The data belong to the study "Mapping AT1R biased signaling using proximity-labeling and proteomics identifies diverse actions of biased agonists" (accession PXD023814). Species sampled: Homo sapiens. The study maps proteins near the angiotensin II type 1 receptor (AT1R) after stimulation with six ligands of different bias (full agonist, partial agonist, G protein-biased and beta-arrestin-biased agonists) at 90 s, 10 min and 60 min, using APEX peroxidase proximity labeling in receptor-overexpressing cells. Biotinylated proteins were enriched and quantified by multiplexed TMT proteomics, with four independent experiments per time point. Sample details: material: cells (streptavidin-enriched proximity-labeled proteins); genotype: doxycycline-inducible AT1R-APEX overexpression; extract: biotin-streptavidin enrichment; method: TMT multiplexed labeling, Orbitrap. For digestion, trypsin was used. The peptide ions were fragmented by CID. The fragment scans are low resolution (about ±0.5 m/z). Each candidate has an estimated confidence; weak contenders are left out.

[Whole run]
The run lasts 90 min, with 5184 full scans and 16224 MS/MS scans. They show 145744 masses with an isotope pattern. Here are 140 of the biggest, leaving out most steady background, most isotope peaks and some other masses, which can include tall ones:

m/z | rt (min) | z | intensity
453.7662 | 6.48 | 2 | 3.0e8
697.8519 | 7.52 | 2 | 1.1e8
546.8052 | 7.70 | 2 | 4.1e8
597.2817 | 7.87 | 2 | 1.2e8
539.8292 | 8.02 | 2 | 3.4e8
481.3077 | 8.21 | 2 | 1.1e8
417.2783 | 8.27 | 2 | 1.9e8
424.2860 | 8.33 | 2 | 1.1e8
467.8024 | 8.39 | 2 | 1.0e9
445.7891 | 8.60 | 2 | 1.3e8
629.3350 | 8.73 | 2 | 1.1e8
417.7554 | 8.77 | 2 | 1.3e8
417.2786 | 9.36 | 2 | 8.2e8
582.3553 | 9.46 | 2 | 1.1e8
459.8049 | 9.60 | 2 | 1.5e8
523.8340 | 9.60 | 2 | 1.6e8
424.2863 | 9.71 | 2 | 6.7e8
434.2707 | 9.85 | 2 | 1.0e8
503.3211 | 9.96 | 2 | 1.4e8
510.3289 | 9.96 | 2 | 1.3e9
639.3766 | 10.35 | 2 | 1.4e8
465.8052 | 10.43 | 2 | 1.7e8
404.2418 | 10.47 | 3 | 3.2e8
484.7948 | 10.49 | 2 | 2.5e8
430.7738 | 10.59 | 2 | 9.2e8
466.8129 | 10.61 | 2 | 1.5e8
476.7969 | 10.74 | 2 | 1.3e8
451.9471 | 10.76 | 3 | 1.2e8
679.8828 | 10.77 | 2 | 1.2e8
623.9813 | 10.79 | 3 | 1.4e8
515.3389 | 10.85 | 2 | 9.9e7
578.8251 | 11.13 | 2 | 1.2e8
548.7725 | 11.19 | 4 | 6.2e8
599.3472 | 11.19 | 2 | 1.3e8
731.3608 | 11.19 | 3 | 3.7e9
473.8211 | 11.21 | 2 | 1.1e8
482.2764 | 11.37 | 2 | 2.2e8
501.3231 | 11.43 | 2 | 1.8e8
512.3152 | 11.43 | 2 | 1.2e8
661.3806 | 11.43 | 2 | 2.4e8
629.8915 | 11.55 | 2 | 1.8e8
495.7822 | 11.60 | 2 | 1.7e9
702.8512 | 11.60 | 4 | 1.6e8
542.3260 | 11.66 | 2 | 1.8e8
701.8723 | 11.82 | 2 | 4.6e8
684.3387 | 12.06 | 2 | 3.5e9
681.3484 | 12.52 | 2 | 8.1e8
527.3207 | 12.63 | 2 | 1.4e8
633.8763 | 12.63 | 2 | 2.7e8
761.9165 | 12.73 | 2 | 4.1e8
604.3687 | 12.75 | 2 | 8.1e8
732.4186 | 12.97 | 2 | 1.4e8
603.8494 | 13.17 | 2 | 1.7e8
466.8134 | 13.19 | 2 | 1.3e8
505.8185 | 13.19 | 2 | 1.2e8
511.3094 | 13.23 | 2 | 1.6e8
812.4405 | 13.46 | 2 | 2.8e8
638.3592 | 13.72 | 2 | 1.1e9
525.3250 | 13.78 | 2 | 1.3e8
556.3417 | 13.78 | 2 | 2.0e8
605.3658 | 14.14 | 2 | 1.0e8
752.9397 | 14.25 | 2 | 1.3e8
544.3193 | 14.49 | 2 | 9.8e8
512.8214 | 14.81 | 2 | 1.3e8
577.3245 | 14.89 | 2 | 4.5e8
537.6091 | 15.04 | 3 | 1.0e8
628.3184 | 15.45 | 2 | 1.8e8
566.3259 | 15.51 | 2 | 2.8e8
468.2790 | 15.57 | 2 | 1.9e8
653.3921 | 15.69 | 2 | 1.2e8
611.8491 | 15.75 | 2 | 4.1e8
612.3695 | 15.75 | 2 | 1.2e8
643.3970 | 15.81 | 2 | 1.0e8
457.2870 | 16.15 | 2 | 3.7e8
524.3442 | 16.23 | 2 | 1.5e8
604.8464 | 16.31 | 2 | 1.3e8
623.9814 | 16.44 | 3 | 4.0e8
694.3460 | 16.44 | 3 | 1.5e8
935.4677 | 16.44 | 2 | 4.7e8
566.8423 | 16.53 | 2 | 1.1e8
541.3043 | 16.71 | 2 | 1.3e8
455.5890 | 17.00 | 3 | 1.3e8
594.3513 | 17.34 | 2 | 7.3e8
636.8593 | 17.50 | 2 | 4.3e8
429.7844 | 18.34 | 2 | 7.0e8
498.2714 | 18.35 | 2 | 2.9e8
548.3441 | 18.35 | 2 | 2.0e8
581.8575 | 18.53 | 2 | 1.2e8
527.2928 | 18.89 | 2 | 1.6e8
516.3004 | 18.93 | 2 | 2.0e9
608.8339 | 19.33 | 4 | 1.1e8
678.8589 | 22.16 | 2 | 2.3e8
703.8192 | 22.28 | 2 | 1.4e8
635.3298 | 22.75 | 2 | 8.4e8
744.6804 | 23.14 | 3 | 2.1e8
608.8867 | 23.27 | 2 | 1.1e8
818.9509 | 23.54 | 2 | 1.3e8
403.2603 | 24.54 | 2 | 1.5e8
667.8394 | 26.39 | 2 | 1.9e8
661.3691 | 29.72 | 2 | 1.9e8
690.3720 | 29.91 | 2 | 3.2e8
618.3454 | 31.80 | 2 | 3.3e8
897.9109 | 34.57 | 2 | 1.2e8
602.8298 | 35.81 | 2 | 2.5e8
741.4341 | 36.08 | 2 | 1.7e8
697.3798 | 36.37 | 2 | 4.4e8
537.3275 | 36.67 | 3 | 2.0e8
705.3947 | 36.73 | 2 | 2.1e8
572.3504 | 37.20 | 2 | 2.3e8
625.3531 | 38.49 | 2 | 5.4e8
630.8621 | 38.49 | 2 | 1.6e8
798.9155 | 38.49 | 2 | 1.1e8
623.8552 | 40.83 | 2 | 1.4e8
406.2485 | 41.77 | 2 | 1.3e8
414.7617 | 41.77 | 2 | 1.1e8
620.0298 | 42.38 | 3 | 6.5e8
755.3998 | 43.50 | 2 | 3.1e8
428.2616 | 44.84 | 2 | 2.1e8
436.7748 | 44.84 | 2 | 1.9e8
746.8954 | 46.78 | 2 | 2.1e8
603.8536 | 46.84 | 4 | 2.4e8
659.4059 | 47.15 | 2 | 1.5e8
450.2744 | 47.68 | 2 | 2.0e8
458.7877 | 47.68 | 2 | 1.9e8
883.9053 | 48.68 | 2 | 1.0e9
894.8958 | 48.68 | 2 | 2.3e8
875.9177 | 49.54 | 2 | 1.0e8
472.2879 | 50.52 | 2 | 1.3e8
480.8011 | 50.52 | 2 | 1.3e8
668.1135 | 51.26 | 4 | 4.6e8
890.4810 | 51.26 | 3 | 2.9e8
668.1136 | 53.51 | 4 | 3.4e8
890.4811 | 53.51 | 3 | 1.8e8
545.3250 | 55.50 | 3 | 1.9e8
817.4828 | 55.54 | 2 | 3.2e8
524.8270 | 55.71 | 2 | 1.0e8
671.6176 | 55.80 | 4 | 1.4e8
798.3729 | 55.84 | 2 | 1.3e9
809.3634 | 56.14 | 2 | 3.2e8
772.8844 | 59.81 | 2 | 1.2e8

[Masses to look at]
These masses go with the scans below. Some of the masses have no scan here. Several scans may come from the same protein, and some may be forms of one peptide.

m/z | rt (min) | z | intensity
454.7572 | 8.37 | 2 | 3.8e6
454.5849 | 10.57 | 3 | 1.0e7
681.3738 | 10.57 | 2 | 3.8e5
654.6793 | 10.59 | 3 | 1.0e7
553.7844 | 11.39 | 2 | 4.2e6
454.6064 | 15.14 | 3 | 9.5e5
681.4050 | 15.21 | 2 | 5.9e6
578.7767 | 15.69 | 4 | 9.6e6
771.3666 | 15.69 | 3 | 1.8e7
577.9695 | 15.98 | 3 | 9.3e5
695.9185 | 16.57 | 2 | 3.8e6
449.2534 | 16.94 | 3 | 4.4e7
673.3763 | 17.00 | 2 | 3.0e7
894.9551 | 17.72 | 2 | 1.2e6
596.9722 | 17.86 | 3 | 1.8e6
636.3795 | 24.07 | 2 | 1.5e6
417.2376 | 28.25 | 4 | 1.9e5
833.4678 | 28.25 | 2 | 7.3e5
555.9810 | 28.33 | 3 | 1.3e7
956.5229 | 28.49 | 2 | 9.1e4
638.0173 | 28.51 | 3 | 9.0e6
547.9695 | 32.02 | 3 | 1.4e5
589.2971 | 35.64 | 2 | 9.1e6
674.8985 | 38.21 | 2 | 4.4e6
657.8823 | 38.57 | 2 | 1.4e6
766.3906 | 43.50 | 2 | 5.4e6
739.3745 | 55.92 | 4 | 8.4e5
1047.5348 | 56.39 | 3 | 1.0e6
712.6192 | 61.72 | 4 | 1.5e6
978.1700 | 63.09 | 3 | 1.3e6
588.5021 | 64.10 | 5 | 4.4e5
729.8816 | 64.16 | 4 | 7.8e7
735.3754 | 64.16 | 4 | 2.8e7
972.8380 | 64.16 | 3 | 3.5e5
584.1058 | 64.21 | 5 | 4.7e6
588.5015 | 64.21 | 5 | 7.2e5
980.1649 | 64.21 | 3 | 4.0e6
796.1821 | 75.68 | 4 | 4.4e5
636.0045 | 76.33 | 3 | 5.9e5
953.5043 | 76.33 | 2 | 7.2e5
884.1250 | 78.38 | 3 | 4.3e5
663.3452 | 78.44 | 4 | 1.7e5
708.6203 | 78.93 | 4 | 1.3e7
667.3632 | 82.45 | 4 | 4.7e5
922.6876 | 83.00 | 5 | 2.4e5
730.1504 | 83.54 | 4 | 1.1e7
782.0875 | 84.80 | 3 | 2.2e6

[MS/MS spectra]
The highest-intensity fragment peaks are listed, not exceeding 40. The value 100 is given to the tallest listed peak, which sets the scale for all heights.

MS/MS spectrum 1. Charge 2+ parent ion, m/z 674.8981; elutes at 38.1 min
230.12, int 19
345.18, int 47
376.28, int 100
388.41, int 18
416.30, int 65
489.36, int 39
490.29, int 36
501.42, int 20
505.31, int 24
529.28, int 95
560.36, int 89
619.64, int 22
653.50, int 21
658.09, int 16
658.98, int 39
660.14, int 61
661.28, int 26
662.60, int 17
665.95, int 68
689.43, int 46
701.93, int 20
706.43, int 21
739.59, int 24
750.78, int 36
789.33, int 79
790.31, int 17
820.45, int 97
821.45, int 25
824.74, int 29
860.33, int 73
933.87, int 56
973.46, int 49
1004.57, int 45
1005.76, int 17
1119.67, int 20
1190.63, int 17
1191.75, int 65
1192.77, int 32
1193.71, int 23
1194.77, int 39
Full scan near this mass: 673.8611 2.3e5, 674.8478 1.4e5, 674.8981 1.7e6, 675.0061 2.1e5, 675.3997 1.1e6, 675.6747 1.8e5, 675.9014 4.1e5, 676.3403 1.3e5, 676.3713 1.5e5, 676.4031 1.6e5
Proposed sequence: (tmt)-DAIMEAIK(tmt) (99%)
Assignments:
376.28,y1
489.36,y2
560.36,y3
689.43,y4
820.45,y5
1004.57,y7
345.18,b1
416.30,b2
529.28,b3
789.33,b5
860.33,b6
973.46,b7
501.42,a3
665.95,p-H2O^2
790.31,b5 iso1
821.45,y5 iso1
1005.76,y7 iso1

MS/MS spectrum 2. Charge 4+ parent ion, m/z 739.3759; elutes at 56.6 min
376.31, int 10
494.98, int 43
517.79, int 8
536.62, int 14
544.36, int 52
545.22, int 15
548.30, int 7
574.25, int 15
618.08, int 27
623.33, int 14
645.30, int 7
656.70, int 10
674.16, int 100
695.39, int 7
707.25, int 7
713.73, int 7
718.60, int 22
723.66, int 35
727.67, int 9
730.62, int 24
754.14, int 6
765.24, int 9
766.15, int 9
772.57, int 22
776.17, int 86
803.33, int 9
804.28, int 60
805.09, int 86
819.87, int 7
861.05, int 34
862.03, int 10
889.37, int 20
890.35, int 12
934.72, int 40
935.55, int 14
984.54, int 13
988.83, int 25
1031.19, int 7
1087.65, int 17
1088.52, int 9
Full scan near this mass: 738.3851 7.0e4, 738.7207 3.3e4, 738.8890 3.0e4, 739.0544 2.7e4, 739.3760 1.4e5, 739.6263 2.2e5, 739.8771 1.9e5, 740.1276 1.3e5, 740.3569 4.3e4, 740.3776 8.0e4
Proposed sequence: (tmt)-C(cam)LAAEDVVFIGPDTHAIQAM(ox)GDK(tmt) + a sodium ion in place of a proton (+21.982 Da) (site open) (90%)
Assignments:
376.31,y1
548.30,y3
695.39,y4
776.17,y12^2
517.79,y12^3
804.28,y13^2
536.62,y13^3
861.05,y14^2
934.72,y15^2
623.33,y15^3
656.70,y16^3
574.25,b3
645.30,b4
889.37,b6
494.98,b7^2
1087.65,b8
544.36,b8^2
819.87,b13^2
1031.19,b17^2
718.60,y11-H2O^2
727.67,y11^2 or y18^3
890.35,b6 iso1
1088.52,b8 iso1

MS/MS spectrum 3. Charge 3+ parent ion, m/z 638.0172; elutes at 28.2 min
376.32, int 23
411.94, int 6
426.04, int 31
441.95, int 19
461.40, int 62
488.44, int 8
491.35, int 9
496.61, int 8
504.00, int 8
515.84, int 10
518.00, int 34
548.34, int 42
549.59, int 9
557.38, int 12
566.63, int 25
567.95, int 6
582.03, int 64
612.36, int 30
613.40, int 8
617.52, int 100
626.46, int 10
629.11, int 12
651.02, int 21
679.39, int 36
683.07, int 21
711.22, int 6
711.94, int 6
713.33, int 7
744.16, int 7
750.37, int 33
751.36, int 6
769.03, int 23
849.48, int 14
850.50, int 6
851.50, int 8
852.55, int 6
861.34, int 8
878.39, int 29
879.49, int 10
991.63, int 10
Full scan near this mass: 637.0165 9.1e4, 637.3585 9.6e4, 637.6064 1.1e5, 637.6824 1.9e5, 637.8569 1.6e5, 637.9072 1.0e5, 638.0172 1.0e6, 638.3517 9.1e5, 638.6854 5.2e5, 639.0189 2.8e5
Proposed sequence: (tmt)-IGPDTHAIQAMGDK(tmt) (99%)
Assignments:
376.32,y1
491.35,y2
548.34,y3
679.39,y4
750.37,y5
878.39,y6
991.63,y7
651.02,y10^2
612.36,b4
713.33,b5
850.50,b6
426.04,b6^2
461.40,b7^2
518.00,b8^2
582.03,b9^2
617.52,b10^2
683.07,b11^2
769.03,b13^2
613.40,b4 iso1
751.36,y5 iso1
879.49,y6 iso1

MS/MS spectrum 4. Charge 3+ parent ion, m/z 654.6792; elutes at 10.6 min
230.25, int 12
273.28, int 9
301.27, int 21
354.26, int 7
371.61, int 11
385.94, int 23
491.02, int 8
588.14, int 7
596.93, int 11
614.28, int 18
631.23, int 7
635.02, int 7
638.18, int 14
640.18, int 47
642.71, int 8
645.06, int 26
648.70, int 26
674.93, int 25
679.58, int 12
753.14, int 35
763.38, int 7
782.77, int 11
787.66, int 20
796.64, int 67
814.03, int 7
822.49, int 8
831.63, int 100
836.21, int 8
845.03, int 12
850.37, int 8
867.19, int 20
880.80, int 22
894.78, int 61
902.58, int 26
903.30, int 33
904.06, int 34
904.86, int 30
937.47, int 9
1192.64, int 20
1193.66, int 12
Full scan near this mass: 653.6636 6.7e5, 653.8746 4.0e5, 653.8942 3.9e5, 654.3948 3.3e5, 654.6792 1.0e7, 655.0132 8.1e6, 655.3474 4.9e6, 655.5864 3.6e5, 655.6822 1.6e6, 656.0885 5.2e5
Proposed sequence: (tmt)-APSERPGTSSGTFSPVR (99%)
Assignments:
763.38,y7
850.37,y8
937.47,y9
1192.64,y12
596.93,y12^2
674.93,y13^2
782.77,y15^2
831.63,y16^2
301.27,b1
614.28,b4
385.94,b5^2
679.58,b12^2
753.14,b13^2
796.64,b14^2
845.03,b15^2
894.78,b16^2
822.49,y16-H2O^2
787.66,b14-H2O^2
836.21,b15-H2O^2
273.28,a1
648.70,p-H2O^3
1193.66,y12 iso1

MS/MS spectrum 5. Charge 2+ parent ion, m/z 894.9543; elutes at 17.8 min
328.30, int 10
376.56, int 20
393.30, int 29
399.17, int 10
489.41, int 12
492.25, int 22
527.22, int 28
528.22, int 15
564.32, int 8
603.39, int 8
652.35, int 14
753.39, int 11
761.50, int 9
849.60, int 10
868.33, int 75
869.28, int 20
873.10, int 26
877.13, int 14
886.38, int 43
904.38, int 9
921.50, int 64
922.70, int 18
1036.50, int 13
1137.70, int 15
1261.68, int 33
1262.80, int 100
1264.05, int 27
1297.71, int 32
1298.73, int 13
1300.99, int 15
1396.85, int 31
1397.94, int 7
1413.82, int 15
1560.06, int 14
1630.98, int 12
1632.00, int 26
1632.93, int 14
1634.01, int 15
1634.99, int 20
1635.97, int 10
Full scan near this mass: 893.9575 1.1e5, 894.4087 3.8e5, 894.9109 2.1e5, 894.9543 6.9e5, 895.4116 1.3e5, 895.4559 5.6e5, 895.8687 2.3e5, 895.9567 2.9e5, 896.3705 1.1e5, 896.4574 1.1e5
Proposed sequence: (tmt)-YVC(cam)TDC(cam)GTNLK(tmt) (99%)
Assignments:
376.56,y1
489.41,y2
603.39,y3
761.50,y5
921.50,y6
1036.50,y7
1137.70,y8
1297.71,y9
1396.85,y10
393.30,b1
492.25,b2
652.35,b3
753.39,b4
868.33,b5
1413.82,b10
886.38,p-H2O^2
869.28,b5 iso1
922.70,y6 iso1
1298.73,y9 iso1
1397.94,y10 iso1

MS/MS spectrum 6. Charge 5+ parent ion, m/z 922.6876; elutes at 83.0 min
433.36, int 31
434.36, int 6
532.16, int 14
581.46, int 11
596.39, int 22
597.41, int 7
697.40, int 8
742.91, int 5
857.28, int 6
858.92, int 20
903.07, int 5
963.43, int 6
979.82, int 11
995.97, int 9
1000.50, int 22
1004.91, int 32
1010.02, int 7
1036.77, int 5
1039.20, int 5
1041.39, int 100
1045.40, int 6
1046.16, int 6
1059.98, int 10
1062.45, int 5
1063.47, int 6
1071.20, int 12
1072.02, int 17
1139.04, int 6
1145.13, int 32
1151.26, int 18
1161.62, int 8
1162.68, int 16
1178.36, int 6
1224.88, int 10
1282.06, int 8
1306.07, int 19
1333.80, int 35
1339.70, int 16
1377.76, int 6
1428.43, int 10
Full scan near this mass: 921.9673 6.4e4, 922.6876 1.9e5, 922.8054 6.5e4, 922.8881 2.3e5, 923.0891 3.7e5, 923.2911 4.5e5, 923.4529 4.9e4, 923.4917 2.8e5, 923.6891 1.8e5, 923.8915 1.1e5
Proposed sequence: (tmt)-GEELFTGVVPILVELDGDVNGHK(tmt)FSVSGEGEGDATYGK(tmt) (60%); other (40%)
Assignments:
433.36,y2
596.39,y3
697.40,y4
963.43,b7
1062.45,b8
1161.62,b9
581.46,b9^2
742.91,b12^2
1071.20,b26^3
434.36,y2 iso1
597.41,y3 iso1

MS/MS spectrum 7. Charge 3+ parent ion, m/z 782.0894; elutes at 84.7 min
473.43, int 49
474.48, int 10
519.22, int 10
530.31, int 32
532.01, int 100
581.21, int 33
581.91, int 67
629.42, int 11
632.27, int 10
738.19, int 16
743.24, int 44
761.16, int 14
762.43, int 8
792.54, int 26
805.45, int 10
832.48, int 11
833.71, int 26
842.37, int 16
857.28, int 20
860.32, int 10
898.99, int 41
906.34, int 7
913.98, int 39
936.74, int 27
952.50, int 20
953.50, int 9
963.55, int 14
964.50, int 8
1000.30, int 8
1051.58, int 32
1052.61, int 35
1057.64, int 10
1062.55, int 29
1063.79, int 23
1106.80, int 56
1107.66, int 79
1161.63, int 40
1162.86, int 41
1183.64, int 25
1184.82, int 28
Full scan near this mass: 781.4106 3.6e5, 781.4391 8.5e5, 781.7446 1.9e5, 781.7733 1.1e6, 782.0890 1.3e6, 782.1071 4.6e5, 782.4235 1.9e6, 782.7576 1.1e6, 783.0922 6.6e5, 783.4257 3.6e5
Proposed sequence: (tmt)-GEELFTGVVPILVELDGDVN (90%)
Assignments:
519.22,y5
632.27,y6
761.16,y7
860.32,y8
1183.64,y11
805.45,b5
906.34,b6
963.55,b7
1062.55,b8
1161.63,b9
743.24,b12^2
792.54,b13^2
857.28,b14^2
913.98,b15^2
1106.80,b19^2
842.37,y8-H2O
964.50,b7 iso1

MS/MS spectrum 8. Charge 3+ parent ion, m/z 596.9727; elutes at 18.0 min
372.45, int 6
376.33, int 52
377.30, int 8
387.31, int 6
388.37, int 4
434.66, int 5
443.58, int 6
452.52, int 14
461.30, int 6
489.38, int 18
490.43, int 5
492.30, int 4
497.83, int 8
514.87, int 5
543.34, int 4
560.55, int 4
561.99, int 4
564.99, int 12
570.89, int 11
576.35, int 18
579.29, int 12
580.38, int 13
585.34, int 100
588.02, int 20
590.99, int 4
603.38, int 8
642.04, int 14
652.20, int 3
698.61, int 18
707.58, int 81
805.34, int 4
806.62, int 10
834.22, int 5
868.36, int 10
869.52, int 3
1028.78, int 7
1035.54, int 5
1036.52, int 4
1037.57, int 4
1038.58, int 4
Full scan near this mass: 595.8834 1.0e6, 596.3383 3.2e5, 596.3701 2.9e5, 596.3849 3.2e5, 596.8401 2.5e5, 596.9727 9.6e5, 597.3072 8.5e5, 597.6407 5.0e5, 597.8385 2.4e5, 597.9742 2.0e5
The same neutral mass as scan 5, at another charge and at about the same time. Recurring here: scan 5's b2, b3, b5, y1, y2 and y3.
Proposed sequence: (tmt)-YVC(cam)TDC(cam)GTNLK(tmt) (99%)
Assignments:
376.33,y1
489.38,y2
603.38,y3
461.30,y6^2
492.30,b2
652.20,b3
868.36,b5
434.66,b5^2
514.87,b6^2
543.34,b7^2
707.58,b10^2
642.04,b9-H2O^2
698.61,b10-H2O^2 or y10^2
377.30,y1 iso1
490.43,y2 iso1
869.52,b5 iso1

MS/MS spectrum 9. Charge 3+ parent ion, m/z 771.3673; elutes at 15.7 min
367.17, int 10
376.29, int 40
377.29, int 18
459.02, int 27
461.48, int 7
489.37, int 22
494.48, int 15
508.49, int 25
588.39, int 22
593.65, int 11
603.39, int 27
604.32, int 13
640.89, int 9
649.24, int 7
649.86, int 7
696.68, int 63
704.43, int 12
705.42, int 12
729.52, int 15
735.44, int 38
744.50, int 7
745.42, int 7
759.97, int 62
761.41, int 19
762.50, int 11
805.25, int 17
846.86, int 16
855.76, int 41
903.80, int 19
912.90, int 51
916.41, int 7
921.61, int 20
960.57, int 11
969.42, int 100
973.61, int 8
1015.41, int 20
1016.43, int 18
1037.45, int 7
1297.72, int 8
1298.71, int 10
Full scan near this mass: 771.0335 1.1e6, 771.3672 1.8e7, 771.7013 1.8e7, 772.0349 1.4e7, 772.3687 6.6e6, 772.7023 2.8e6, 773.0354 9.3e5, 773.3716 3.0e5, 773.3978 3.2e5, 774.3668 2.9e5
Compared with scan 8, the neutral mass is about 523.18 Da heavier. Shared peaks include scan 8's y1, y2, y3 and y6^2. Moved by the same mass, divided by the ion's charge: scan 8's b2 to 1015.41 (b6 here), b5^2 to 696.68 (b9^2 here), b7^2 to 805.25 (b11^2 here).
Proposed sequence: (tmt)-HPEC(cam)YVC(cam)TDC(cam)GTNLK(tmt) (99%)
Assignments:
376.29,y1
489.37,y2
603.39,y3
704.43,y4
761.41,y5
921.61,y6
461.48,y6^2
1297.72,y9
649.24,y9^2
973.61,y14^2
367.17,b1
916.41,b5
459.02,b5^2
1015.41,b6
508.49,b6^2
588.39,b7^2
696.68,b9^2
805.25,b11^2
855.76,b12^2
744.50,y5-NH3
604.32,y3 iso1
762.50,y5 iso1

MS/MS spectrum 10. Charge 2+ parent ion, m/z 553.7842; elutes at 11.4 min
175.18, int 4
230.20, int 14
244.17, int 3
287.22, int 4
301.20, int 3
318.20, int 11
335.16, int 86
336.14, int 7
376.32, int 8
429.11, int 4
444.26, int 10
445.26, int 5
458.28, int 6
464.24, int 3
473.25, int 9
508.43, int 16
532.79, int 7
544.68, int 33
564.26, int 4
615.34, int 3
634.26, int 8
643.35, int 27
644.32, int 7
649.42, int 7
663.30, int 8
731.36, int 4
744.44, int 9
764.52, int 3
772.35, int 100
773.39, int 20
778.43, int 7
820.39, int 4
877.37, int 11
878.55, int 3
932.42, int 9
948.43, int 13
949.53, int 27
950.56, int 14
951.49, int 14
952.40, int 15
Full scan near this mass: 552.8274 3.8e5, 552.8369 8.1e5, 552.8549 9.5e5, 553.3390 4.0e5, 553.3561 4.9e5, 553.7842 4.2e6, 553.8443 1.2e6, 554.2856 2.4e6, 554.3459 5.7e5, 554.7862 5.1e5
Proposed sequence: (tmt)-GWAVEC(cam)R (99%)
Assignments:
175.18,y1
335.16,y2
464.24,y3
634.26,y5
820.39,y6
287.22,b1
473.25,b2
643.35,b4
772.35,b5
932.42,b6
615.34,a4
744.44,a5
544.68,p-H2O^2
644.32,b4 iso1
773.39,b5 iso1

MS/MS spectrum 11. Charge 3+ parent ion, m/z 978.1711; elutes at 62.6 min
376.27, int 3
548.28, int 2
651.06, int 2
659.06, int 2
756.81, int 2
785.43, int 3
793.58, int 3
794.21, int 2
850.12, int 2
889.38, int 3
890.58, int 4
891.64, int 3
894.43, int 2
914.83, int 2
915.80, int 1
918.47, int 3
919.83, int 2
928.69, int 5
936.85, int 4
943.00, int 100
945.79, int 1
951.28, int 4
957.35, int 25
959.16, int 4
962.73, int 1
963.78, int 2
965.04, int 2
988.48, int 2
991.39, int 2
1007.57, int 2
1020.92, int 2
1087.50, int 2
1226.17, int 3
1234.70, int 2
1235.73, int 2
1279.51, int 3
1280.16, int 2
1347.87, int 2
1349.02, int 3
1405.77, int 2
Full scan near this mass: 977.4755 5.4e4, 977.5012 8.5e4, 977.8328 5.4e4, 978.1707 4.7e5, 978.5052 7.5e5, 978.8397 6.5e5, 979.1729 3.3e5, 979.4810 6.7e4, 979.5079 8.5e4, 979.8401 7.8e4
Relative to scan 2, the neutral mass is about 21.98 Da lighter. Shared peaks include scan 2's b6, b8, y1 and y3. Moved by the same mass, divided by the ion's charge: scan 2's y13^2 to 793.58.
Proposed sequence: (tmt)-C(cam)LAAEDVVFIGPDTHAIQAM(ox)GDK(tmt) (90%)
Assignments:
376.27,y1
548.28,y3
894.43,y6
1007.57,y7
793.58,y13^2
889.38,b6
988.48,b7
1087.50,b8
1347.87,b10

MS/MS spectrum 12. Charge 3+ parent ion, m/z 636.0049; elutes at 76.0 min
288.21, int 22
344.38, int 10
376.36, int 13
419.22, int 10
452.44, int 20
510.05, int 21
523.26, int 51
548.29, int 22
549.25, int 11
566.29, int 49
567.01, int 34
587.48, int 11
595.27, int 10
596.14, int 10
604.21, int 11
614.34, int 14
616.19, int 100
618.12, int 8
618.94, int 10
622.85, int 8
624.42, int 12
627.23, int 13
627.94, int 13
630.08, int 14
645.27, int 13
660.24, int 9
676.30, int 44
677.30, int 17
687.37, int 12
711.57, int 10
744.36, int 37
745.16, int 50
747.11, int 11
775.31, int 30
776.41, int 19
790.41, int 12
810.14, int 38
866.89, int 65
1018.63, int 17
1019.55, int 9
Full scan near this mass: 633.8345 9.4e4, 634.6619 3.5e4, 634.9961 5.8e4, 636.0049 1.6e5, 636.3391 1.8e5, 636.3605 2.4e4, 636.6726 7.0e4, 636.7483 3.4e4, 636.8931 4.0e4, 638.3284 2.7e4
Proposed sequence: (tmt)-EC(cam)ITGLDLVQEMIR (99%)
Assignments:
288.21,y2
419.22,y3
548.29,y4
676.30,y5
775.31,y6
587.48,y10^2
790.41,b5
452.44,b6^2
1018.63,b7
510.05,b7^2
566.29,b8^2
616.19,b9^2
744.36,b11^2
810.14,b12^2
866.89,b13^2
614.34,b3-H2O
630.08,p-H2O^3
549.25,y4 iso1
677.30,y5 iso1
776.41,y6 iso1
1019.55,b7 iso1

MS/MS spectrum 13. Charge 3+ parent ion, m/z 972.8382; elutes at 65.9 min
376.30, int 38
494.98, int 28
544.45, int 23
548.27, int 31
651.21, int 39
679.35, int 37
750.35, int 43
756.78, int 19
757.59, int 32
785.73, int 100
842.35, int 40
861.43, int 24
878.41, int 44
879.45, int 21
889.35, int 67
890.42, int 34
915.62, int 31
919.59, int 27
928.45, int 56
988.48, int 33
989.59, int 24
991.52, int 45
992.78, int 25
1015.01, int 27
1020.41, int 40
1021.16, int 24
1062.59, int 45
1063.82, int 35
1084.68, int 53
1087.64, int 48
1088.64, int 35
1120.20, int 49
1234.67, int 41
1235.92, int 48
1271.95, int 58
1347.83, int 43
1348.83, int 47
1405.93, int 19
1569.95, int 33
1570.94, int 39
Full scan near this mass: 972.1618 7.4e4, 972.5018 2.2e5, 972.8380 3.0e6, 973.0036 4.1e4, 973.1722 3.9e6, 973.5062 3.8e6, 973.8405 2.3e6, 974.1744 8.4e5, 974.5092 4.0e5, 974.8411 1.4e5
Relative to scan 11, the neutral mass is about 16.00 Da lighter. The peaks in common include scan 11's b6, b7, b8, b10, y1 and y3. Moved by the same mass, divided by the ion's charge: that scan's y6 to 878.41, y7 to 991.52, y13^2 to 785.73.
Proposed sequence: (tmt)-C(cam)LAAEDVVFIGPDTHAIQAMGDK(tmt) (99%)
Assignments:
376.30,y1
548.27,y3
679.35,y4
750.35,y5
878.41,y6
991.52,y7
1062.59,y8
756.78,y12^2
785.73,y13^2
842.35,y14^2
915.62,y15^2
1015.01,y17^2
889.35,b6
988.48,b7
494.98,b7^2
1087.64,b8
544.45,b8^2
1234.67,b9
1347.83,b10
928.45,b15^2
1020.41,b17^2
861.43,y6-NH3 or a6
879.45,y6 iso1
890.42,b6 iso1
989.59,b7 iso1
1088.64,b8 iso1

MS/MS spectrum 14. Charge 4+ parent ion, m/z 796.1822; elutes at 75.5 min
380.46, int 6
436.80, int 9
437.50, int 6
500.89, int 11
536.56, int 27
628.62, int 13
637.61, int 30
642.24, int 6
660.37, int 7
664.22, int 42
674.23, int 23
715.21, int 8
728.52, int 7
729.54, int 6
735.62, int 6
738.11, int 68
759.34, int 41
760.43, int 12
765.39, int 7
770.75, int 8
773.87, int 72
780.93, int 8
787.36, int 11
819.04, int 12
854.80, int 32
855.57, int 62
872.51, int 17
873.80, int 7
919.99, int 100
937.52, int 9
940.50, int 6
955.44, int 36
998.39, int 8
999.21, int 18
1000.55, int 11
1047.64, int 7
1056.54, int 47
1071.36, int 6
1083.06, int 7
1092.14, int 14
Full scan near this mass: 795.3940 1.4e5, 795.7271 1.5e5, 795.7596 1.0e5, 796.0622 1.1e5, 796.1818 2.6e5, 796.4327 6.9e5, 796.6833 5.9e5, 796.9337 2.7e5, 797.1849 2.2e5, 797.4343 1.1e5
Proposed sequence: (tmt)-EVTTVLQADSAEYAQPLVGGIVGTLHQR (90%)
Assignments:
674.23,y13^2
738.11,y14^2
773.87,y15^2
919.99,y17^2
955.44,y18^2
998.39,y19^2
1056.54,y20^2
770.75,y22^3
660.37,b4
759.34,b5
872.51,b6
436.80,b6^2
1000.55,b7
500.89,b7^2
1071.36,b8
819.04,b13^2
642.24,b4-H2O
854.80,b14^2 or y16^2
760.43,b5 iso1

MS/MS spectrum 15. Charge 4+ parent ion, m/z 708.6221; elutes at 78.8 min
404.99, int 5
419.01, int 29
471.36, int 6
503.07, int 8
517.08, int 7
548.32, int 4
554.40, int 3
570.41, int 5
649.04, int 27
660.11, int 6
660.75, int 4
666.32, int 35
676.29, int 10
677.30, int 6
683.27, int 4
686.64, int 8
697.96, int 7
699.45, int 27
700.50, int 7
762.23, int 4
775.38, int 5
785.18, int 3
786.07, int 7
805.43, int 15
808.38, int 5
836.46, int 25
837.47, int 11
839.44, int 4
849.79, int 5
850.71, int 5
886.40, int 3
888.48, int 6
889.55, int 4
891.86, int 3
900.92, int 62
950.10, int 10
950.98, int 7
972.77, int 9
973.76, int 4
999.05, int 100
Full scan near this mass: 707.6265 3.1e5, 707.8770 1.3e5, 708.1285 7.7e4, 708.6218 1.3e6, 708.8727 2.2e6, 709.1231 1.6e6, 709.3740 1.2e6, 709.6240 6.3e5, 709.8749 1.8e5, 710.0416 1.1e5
Proposed sequence: unassigned

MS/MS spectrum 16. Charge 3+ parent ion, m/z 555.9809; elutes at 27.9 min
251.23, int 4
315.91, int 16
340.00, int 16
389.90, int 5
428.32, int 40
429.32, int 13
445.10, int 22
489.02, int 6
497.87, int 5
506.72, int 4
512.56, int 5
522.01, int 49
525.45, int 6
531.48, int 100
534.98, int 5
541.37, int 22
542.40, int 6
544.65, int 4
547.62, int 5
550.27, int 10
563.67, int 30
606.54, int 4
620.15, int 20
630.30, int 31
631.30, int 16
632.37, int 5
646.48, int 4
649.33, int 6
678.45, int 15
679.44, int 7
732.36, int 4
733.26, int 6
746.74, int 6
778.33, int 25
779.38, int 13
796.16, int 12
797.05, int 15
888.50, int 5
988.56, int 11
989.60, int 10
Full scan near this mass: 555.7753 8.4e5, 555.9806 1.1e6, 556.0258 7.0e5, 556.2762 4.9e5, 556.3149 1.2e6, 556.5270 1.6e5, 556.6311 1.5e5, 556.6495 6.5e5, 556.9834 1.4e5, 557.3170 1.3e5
Proposed sequence: (tmt)-QYQEPLHLPGVR (99%)
Assignments:
428.32,y4
541.37,y5
678.45,y6
888.50,y8
445.10,y8^2
649.33,b3
778.33,b4
988.56,b6
563.67,b7^2
620.15,b8^2
340.00,y6^2 or y9^3
550.27,p-H2O^3
429.32,y4 iso1
542.40,y5 iso1
679.44,y6 iso1
779.38,b4 iso1

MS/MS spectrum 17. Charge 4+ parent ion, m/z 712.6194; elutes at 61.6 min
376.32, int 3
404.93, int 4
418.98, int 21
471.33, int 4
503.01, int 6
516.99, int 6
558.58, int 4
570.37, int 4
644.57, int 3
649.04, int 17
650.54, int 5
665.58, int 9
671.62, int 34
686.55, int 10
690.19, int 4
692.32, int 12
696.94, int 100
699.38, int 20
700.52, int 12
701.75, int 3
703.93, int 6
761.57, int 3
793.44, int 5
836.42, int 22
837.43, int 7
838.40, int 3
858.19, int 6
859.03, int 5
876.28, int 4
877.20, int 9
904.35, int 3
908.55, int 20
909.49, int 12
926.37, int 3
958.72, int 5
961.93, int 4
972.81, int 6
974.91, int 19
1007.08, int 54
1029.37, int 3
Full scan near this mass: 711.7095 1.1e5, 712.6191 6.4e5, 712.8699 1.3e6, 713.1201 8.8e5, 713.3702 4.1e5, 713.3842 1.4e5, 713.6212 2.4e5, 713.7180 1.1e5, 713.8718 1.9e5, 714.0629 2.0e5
Proposed sequence: (tmt)-LQVEHPVTEC(cam)ITGLDLVQEM(ox)IR + a sodium ion in place of a proton (+21.982 Da) (site open) (40%); other (60%)
Assignments:
692.32,y5
904.35,y7
908.55,y15^2
471.33,b2
570.37,b3
699.38,b4
836.42,b5
418.98,b5^2
516.99,b7^2
700.52,b4 iso1
837.43,b5 iso1

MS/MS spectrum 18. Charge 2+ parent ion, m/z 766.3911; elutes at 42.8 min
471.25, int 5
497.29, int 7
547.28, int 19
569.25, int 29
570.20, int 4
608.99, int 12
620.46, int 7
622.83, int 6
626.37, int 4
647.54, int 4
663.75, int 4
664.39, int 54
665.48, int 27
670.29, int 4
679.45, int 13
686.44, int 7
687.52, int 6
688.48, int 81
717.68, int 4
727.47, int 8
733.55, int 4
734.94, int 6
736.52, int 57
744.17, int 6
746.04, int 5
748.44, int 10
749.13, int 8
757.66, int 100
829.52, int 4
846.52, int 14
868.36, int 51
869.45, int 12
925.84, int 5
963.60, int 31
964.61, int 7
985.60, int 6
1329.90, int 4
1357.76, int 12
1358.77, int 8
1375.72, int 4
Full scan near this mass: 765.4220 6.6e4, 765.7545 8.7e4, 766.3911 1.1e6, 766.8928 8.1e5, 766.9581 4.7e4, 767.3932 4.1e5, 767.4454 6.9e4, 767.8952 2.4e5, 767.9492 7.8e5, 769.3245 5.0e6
Proposed sequence: (tmt)-MADALDNYVIR with a sodium ion in place of a proton (+21.982 Da) (unlocalised) (30%); other (70%)
Assignments:
664.39,y5
963.60,y8
569.25,b3
868.36,b6
1357.76,b10
757.66,p-H2O^2
570.20,b3 iso1
665.48,y5 iso1
869.45,b6 iso1
1358.77,b10 iso1

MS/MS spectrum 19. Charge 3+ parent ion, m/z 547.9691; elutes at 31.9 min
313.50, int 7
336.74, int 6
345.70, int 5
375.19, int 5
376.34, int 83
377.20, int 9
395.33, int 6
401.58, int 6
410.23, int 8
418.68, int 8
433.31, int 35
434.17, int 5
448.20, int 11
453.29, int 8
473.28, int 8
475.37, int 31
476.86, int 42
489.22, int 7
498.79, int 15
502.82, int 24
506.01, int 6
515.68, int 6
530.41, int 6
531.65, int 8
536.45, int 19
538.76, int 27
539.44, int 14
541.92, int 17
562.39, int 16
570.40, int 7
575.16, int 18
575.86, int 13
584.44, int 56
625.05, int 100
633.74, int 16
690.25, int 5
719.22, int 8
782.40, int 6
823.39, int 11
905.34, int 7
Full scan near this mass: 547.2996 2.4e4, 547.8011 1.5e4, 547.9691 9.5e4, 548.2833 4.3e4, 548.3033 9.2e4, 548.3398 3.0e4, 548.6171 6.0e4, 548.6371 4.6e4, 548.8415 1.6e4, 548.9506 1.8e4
Proposed sequence: (tmt)-GYMEIEQSVK(tmt) (99%)
Assignments:
376.34,y1
475.37,y2
562.39,y3
690.25,y4
345.70,y4^2
410.23,y5^2
823.39,b5
476.86,b6^2
584.44,b8^2
633.74,b9^2
625.05,b9-H2O^2
531.65,y7^2 or b7-H2O^2
377.20,y1 iso1

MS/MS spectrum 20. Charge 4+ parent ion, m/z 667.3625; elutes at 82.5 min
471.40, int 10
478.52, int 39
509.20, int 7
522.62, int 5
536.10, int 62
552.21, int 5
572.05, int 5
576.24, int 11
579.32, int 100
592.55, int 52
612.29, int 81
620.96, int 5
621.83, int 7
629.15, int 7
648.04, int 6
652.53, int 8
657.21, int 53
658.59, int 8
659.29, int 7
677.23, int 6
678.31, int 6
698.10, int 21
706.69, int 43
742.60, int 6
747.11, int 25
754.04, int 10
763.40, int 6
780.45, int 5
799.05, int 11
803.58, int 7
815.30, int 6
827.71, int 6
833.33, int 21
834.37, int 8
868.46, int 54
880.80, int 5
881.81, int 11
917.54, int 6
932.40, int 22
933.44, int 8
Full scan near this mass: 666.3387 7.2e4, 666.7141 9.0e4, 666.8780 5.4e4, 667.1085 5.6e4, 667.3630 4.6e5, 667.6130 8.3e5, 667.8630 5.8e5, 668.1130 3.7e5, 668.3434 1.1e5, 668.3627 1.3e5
Proposed sequence: GEELFTGVVPILVELDGDVNGHK(tmt) (99%)
Assignments:
478.52,y7^2
592.55,y9^2
706.69,y11^2
471.40,y11^3
868.46,y14^2
579.32,y14^3
917.54,y15^2
612.29,y15^3
747.11,y19^3
576.24,b5
677.23,b6
833.33,b8
932.40,b9
742.60,b14^2
799.05,b15^2
754.04,y12-H2O^2
659.29,b6-H2O
815.30,b8-H2O
834.37,b8 iso1
933.44,b9 iso1

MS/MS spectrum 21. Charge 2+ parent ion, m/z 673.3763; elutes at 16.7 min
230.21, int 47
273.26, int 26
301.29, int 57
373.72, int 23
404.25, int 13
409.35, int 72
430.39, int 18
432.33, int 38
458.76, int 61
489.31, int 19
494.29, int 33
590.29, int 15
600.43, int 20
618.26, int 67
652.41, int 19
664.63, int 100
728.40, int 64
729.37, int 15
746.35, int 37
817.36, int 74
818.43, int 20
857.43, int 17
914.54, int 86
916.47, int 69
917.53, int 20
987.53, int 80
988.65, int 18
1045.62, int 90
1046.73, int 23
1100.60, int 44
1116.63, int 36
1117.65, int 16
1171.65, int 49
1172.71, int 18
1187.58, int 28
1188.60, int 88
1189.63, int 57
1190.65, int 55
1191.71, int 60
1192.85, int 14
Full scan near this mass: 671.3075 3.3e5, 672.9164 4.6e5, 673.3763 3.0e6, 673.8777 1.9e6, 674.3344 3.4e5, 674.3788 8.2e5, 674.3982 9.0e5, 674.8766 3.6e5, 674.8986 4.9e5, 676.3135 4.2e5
Proposed sequence: (tmt)-AMGEQAVALAR (99%)
Assignments:
430.39,y4
600.43,y6
728.40,y7
857.43,y8
914.54,y9
1045.62,y10
301.29,b1
432.33,b2
489.31,b3
618.26,b4
746.35,b5
817.36,b6
916.47,b7
987.53,b8
1100.60,b9
1171.65,b10
273.26,a1
404.25,a2
590.29,a4
664.63,p-H2O^2
818.43,b6 iso1
917.53,b7 iso1
988.65,b8 iso1
1046.73,y10 iso1
1172.71,b10 iso1

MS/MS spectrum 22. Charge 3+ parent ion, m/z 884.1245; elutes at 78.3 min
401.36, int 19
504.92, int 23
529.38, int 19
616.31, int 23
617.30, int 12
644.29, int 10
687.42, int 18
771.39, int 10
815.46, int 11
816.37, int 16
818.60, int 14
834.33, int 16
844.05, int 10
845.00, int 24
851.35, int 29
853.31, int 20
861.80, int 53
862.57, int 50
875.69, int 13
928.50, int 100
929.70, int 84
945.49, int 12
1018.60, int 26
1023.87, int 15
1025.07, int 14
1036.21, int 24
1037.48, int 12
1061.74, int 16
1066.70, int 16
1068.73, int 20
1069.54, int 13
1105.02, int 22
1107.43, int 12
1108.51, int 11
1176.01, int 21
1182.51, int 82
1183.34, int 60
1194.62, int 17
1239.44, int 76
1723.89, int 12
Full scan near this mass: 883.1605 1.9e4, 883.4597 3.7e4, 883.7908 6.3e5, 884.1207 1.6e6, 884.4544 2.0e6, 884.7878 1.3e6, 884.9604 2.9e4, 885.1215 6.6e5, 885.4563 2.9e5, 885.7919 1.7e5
Proposed sequence: (tmt)-VMAINGIPTEDSTFEEASQLLR (90%)
Assignments:
401.36,y3
529.38,y4
616.31,y5
687.42,y6
816.37,y7
945.49,y8
861.80,y15^2
644.29,b4
815.46,b6
928.50,b7
1061.74,b18^2
1182.51,b20^2
771.39,b13-H2O^2 or b13-NH3^2
617.30,y5 iso1

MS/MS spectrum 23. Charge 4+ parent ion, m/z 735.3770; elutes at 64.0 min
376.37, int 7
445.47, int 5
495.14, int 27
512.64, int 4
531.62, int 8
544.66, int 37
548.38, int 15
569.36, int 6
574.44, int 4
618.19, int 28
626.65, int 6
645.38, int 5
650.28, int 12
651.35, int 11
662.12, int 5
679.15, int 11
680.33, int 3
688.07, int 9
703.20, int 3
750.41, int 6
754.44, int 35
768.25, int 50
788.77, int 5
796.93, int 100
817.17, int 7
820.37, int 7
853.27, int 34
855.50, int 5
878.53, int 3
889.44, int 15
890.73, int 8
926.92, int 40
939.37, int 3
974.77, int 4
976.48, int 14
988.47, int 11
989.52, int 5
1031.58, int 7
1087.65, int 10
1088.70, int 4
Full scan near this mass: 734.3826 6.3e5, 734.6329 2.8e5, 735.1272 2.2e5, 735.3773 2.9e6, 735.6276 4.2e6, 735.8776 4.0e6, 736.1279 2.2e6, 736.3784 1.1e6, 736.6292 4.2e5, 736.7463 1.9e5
Compared with scan 2, the neutral mass is about 16.00 Da lighter. Recurring here: scan 2's b3, b4, b6, b8, y1 and y3. Shifted by that mass, divided by the ion's charge: scan 2's y12^2 to 768.25, y14^2 to 853.27, y15^2 to 926.92.
Proposed sequence: (tmt)-C(cam)LAAEDVVFIGPDTHAIQAMGDK(tmt) with a sodium ion in place of a proton (+21.982 Da); the site is not settled (90%)
Assignments:
376.37,y1
548.38,y3
750.41,y5
878.53,y6
768.25,y12^2
853.27,y14^2
926.92,y15^2
976.48,y16^2
574.44,b3
645.38,b4
889.44,b6
988.47,b7
1087.65,b8
989.52,b7 iso1
1088.70,b8 iso1

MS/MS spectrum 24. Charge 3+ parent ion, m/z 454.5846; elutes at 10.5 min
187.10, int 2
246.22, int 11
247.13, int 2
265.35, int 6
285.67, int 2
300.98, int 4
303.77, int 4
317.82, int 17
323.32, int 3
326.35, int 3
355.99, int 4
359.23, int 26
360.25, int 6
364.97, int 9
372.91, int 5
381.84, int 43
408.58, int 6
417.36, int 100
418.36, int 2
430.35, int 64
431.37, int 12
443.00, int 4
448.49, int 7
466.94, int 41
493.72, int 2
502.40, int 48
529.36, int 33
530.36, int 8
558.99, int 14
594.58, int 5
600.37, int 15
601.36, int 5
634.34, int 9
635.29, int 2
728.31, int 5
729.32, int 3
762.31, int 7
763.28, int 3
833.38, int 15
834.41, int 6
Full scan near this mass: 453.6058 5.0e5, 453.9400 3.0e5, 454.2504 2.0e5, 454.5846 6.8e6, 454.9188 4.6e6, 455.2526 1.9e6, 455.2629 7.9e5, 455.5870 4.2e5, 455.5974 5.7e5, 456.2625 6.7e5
Relative to scan 21, the neutral mass is about 15.99 Da heavier. The peaks in common include scan 21's y4, y6 and y7. Shifted by that mass: that scan's b4 to 634.34, b5 to 762.31, b6 to 833.38.
Proposed sequence: (tmt)-AM(ox)GEQAVALAR (99%)
Assignments:
246.22,y2
359.23,y3
430.35,y4
529.36,y5
265.35,y5^2
600.37,y6
300.98,y6^2
728.31,y7
364.97,y7^2
634.34,b4
317.82,b4^2
762.31,b5
381.84,b5^2
833.38,b6
417.36,b6^2
466.94,b7^2
502.40,b8^2
558.99,b9^2
360.25,y3 iso1
431.37,y4 iso1
530.36,y5 iso1
601.36,y6 iso1
635.29,b4 iso1
729.32,y7 iso1
763.28,b5 iso1
834.41,b6 iso1

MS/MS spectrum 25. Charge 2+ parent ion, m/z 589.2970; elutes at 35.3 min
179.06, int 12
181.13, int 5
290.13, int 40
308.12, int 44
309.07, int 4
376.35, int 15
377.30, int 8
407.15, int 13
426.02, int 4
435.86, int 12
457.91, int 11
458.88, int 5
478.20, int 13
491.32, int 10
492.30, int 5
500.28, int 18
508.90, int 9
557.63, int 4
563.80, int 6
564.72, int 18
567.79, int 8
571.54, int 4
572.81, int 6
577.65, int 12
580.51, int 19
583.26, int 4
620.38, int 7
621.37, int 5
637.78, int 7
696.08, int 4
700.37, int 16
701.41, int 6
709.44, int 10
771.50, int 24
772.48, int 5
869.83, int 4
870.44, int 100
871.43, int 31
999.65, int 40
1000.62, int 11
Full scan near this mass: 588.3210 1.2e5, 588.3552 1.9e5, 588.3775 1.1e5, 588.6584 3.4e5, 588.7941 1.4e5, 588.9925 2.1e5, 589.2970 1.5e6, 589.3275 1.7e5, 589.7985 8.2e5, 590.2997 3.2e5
Proposed sequence: (tmt)-INGWAVEC(cam) (98%)
Assignments:
179.06,y1
308.12,y2
407.15,y3
478.20,y4
700.37,b4
771.50,b5
870.44,b6
999.65,b7
290.13,y2-H2O
580.51,p-H2O^2
701.41,b4 iso1
772.48,b5 iso1
871.43,b6 iso1
1000.62,b7 iso1

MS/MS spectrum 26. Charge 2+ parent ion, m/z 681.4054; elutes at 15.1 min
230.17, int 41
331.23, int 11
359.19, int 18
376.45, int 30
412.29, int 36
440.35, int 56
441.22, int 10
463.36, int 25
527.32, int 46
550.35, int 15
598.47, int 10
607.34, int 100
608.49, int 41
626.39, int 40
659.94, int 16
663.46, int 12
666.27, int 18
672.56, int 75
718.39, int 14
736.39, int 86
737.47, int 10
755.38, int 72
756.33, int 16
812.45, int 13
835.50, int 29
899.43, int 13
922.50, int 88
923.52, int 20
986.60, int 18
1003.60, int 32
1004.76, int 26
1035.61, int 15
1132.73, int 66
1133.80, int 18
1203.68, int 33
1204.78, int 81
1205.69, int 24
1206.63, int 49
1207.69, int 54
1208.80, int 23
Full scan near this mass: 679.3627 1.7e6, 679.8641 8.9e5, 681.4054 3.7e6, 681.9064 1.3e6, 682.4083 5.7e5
Proposed sequence: (tmt)-PISVEGSSK(tmt) (99%)
Assignments:
376.45,y1
463.36,y2
550.35,y3
607.34,y4
736.39,y5
835.50,y6
922.50,y7
1035.61,y8
440.35,b2
527.32,b3
626.39,b4
755.38,b5
812.45,b6
899.43,b7
986.60,b8
359.19,y1-NH3
718.39,y5-H2O
412.29,a2
672.56,p-H2O^2
441.22,b2 iso1
608.49,y4 iso1
756.33,b5 iso1
923.52,y7 iso1

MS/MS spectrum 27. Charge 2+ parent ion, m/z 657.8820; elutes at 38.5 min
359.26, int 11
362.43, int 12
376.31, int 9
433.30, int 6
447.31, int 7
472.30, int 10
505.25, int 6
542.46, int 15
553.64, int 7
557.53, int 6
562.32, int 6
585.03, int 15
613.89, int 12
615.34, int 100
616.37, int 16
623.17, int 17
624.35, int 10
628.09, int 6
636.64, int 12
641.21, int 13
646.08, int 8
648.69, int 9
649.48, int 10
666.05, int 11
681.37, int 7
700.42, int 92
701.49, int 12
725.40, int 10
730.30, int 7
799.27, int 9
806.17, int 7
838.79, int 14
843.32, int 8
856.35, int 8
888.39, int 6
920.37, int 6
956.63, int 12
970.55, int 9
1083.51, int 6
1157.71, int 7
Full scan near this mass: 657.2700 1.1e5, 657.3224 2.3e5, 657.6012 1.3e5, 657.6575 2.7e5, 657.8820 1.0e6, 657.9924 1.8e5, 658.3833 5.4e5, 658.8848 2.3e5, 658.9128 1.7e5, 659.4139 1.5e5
Proposed sequence: (tmt)-ELLDVGNIGR (99%)
Assignments:
615.34,y6
730.30,y7
843.32,y8
956.63,y9
359.26,b1
472.30,b2
700.42,b4
799.27,b5
856.35,b6
970.55,b7
1083.51,b8
557.53,a3
648.69,p-H2O^2
616.37,y6 iso1
701.49,b4 iso1

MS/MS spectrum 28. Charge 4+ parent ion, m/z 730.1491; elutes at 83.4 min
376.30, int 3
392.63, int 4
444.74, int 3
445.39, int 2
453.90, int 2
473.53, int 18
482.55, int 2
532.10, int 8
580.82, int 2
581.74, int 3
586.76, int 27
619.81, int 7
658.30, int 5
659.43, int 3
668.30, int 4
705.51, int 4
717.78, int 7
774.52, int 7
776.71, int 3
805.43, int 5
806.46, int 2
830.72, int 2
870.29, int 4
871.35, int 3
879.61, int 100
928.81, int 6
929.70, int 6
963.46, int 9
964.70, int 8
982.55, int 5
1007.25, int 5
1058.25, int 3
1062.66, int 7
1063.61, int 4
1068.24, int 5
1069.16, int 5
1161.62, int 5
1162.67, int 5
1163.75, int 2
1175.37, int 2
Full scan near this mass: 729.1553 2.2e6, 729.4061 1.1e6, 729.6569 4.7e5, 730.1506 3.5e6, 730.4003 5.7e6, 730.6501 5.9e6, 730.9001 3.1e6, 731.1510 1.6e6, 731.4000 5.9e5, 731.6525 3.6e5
Proposed sequence: (tmt)-GEELFTGVVPILVELDGDVNGHK(tmt) and a sodium ion in place of a proton (+21.982 Da), position not fixed by the fragments (40%); other (60%)
Assignments:
376.30,y1
586.76,y14^3
658.30,b4
805.43,b5
963.46,b7
1062.66,b8
532.10,b8^2
1161.62,b9
1068.24,b18^2
659.43,b4 iso1
806.46,b5 iso1
1063.61,b8 iso1

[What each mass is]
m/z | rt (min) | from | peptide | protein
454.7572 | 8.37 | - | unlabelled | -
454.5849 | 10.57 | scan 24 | (tmt)-AM(ox)GEQAVALAR | PCCA
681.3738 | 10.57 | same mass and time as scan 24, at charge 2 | (tmt)-AM(ox)GEQAVALAR | PCCA
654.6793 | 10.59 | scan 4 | (tmt)-APSERPGTSSGTFSPVR | PSD3
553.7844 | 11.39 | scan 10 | (tmt)-GWAVEC(cam)R | PCCA
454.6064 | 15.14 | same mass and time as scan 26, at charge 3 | (tmt)-PISVEGSSK(tmt) | CACYBP
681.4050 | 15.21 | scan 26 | (tmt)-PISVEGSSK(tmt) | CACYBP
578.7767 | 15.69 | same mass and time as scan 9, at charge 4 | (tmt)-HPEC(cam)YVC(cam)TDC(cam)GTNLK(tmt) | PDLIM1
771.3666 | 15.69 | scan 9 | (tmt)-HPEC(cam)YVC(cam)TDC(cam)GTNLK(tmt) | PDLIM1
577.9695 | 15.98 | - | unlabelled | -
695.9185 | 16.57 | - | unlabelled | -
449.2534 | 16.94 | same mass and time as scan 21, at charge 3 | (tmt)-AMGEQAVALAR | PCCA
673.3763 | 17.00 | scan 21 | (tmt)-AMGEQAVALAR | PCCA
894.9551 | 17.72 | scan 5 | (tmt)-YVC(cam)TDC(cam)GTNLK(tmt) | PDLIM1
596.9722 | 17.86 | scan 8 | (tmt)-YVC(cam)TDC(cam)GTNLK(tmt) | PDLIM1
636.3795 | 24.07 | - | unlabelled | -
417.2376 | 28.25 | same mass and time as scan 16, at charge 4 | (tmt)-QYQEPLHLPGVR | PCCA
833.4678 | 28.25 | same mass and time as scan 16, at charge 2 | (tmt)-QYQEPLHLPGVR | PCCA
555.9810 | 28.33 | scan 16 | (tmt)-QYQEPLHLPGVR | PCCA
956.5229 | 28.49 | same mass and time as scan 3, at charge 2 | (tmt)-IGPDTHAIQAMGDK(tmt) | PCCA
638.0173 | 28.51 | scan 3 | (tmt)-IGPDTHAIQAMGDK(tmt) | PCCA
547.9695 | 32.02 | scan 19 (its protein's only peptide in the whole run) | (tmt)-GYMEIEQSVK(tmt) | KCT2 (or a close relative) (rests on one peptide)
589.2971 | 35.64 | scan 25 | (tmt)-INGWAVEC(cam) | PCCA
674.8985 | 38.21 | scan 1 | (tmt)-DAIMEAIK(tmt) | PCCA
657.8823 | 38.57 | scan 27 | (tmt)-ELLDVGNIGR | PLCB1
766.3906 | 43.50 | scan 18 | (tmt)-MADALDNYVIR + a sodium ion in place of a proton (+21.982 Da) (site open) (only a guess) | PCCA, if the peptide is right
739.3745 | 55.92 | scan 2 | (tmt)-C(cam)LAAEDVVFIGPDTHAIQAM(ox)GDK(tmt) plus a sodium ion in place of a proton (+21.982 Da), site not determined | PCCA
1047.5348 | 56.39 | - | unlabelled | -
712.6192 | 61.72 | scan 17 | (tmt)-LQVEHPVTEC(cam)ITGLDLVQEM(ox)IR + a sodium ion in place of a proton (+21.982 Da) (site open) (only a guess) | PCCA, if the peptide is right
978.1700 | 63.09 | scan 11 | (tmt)-C(cam)LAAEDVVFIGPDTHAIQAM(ox)GDK(tmt) | PCCA
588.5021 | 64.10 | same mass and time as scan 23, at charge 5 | (tmt)-C(cam)LAAEDVVFIGPDTHAIQAMGDK(tmt) with a sodium ion in place of a proton (+21.982 Da); the site is not settled | PCCA
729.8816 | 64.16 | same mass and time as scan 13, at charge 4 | (tmt)-C(cam)LAAEDVVFIGPDTHAIQAMGDK(tmt) | PCCA
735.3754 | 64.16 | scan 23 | (tmt)-C(cam)LAAEDVVFIGPDTHAIQAMGDK(tmt) plus a sodium ion in place of a proton (+21.982 Da), site not determined | PCCA
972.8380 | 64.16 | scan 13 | (tmt)-C(cam)LAAEDVVFIGPDTHAIQAMGDK(tmt) | PCCA
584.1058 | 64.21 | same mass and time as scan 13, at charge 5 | (tmt)-C(cam)LAAEDVVFIGPDTHAIQAMGDK(tmt) | PCCA
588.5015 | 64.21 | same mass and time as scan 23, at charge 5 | (tmt)-C(cam)LAAEDVVFIGPDTHAIQAMGDK(tmt) with a sodium ion in place of a proton (+21.982 Da); the site is not settled | PCCA
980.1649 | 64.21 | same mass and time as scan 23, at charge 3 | (tmt)-C(cam)LAAEDVVFIGPDTHAIQAMGDK(tmt) + a sodium ion in place of a proton (+21.982 Da) (site open) | PCCA
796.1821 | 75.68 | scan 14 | (tmt)-EVTTVLQADSAEYAQPLVGGIVGTLHQR | DCBLD2
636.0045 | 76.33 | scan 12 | (tmt)-EC(cam)ITGLDLVQEMIR | PCCA
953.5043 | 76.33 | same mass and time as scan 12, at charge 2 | (tmt)-EC(cam)ITGLDLVQEMIR | PCCA
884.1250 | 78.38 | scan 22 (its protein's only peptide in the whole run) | (tmt)-VMAINGIPTEDSTFEEASQLLR | GRIP1 (rests on one peptide)
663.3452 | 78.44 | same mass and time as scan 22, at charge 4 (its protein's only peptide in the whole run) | (tmt)-VMAINGIPTEDSTFEEASQLLR | GRIP1 (rests on one peptide)
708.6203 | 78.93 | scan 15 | unlabelled | -
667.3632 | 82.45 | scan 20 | GEELFTGVVPILVELDGDVNGHK(tmt) | GFP
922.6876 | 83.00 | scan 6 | (tmt)-GEELFTGVVPILVELDGDVNGHK(tmt)FSVSGEGEGDATYGK(tmt) (uncertain) | GFP, if the peptide is right
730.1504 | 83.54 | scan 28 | (tmt)-GEELFTGVVPILVELDGDVNGHK(tmt) with a sodium ion in place of a proton (+21.982 Da) (unlocalised) (only a guess) | GFP, if the peptide is right
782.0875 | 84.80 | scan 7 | (tmt)-GEELFTGVVPILVELDGDVN | GFP

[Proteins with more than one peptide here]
- Scans 1, 2, 3, 10, 11, 12, 13, 16, 21, 23, 24 and 25: 8 peptides of Propionyl-CoA carboxylase alpha chain, mitochondrial (PCCA, P05165). These scans cover residues 125-132, 155-177, 315-325, 362-375, 391-399 and 419-430 of its 728 residues. Scans 17 and 18 may belong here too.
- Scans 5, 8 and 9: 2 peptides of PDZ and LIM domain protein 1 (PDLIM1, O00151). These scans cover residues 280-294 of its 329 residues.
- Scans 7 and 20: 2 peptides of Green fluorescent protein (GFP, P42212, Aequorea victoria). These scans cover residues 4-26 of its 238 residues. Scans 6 and 28 may belong here too.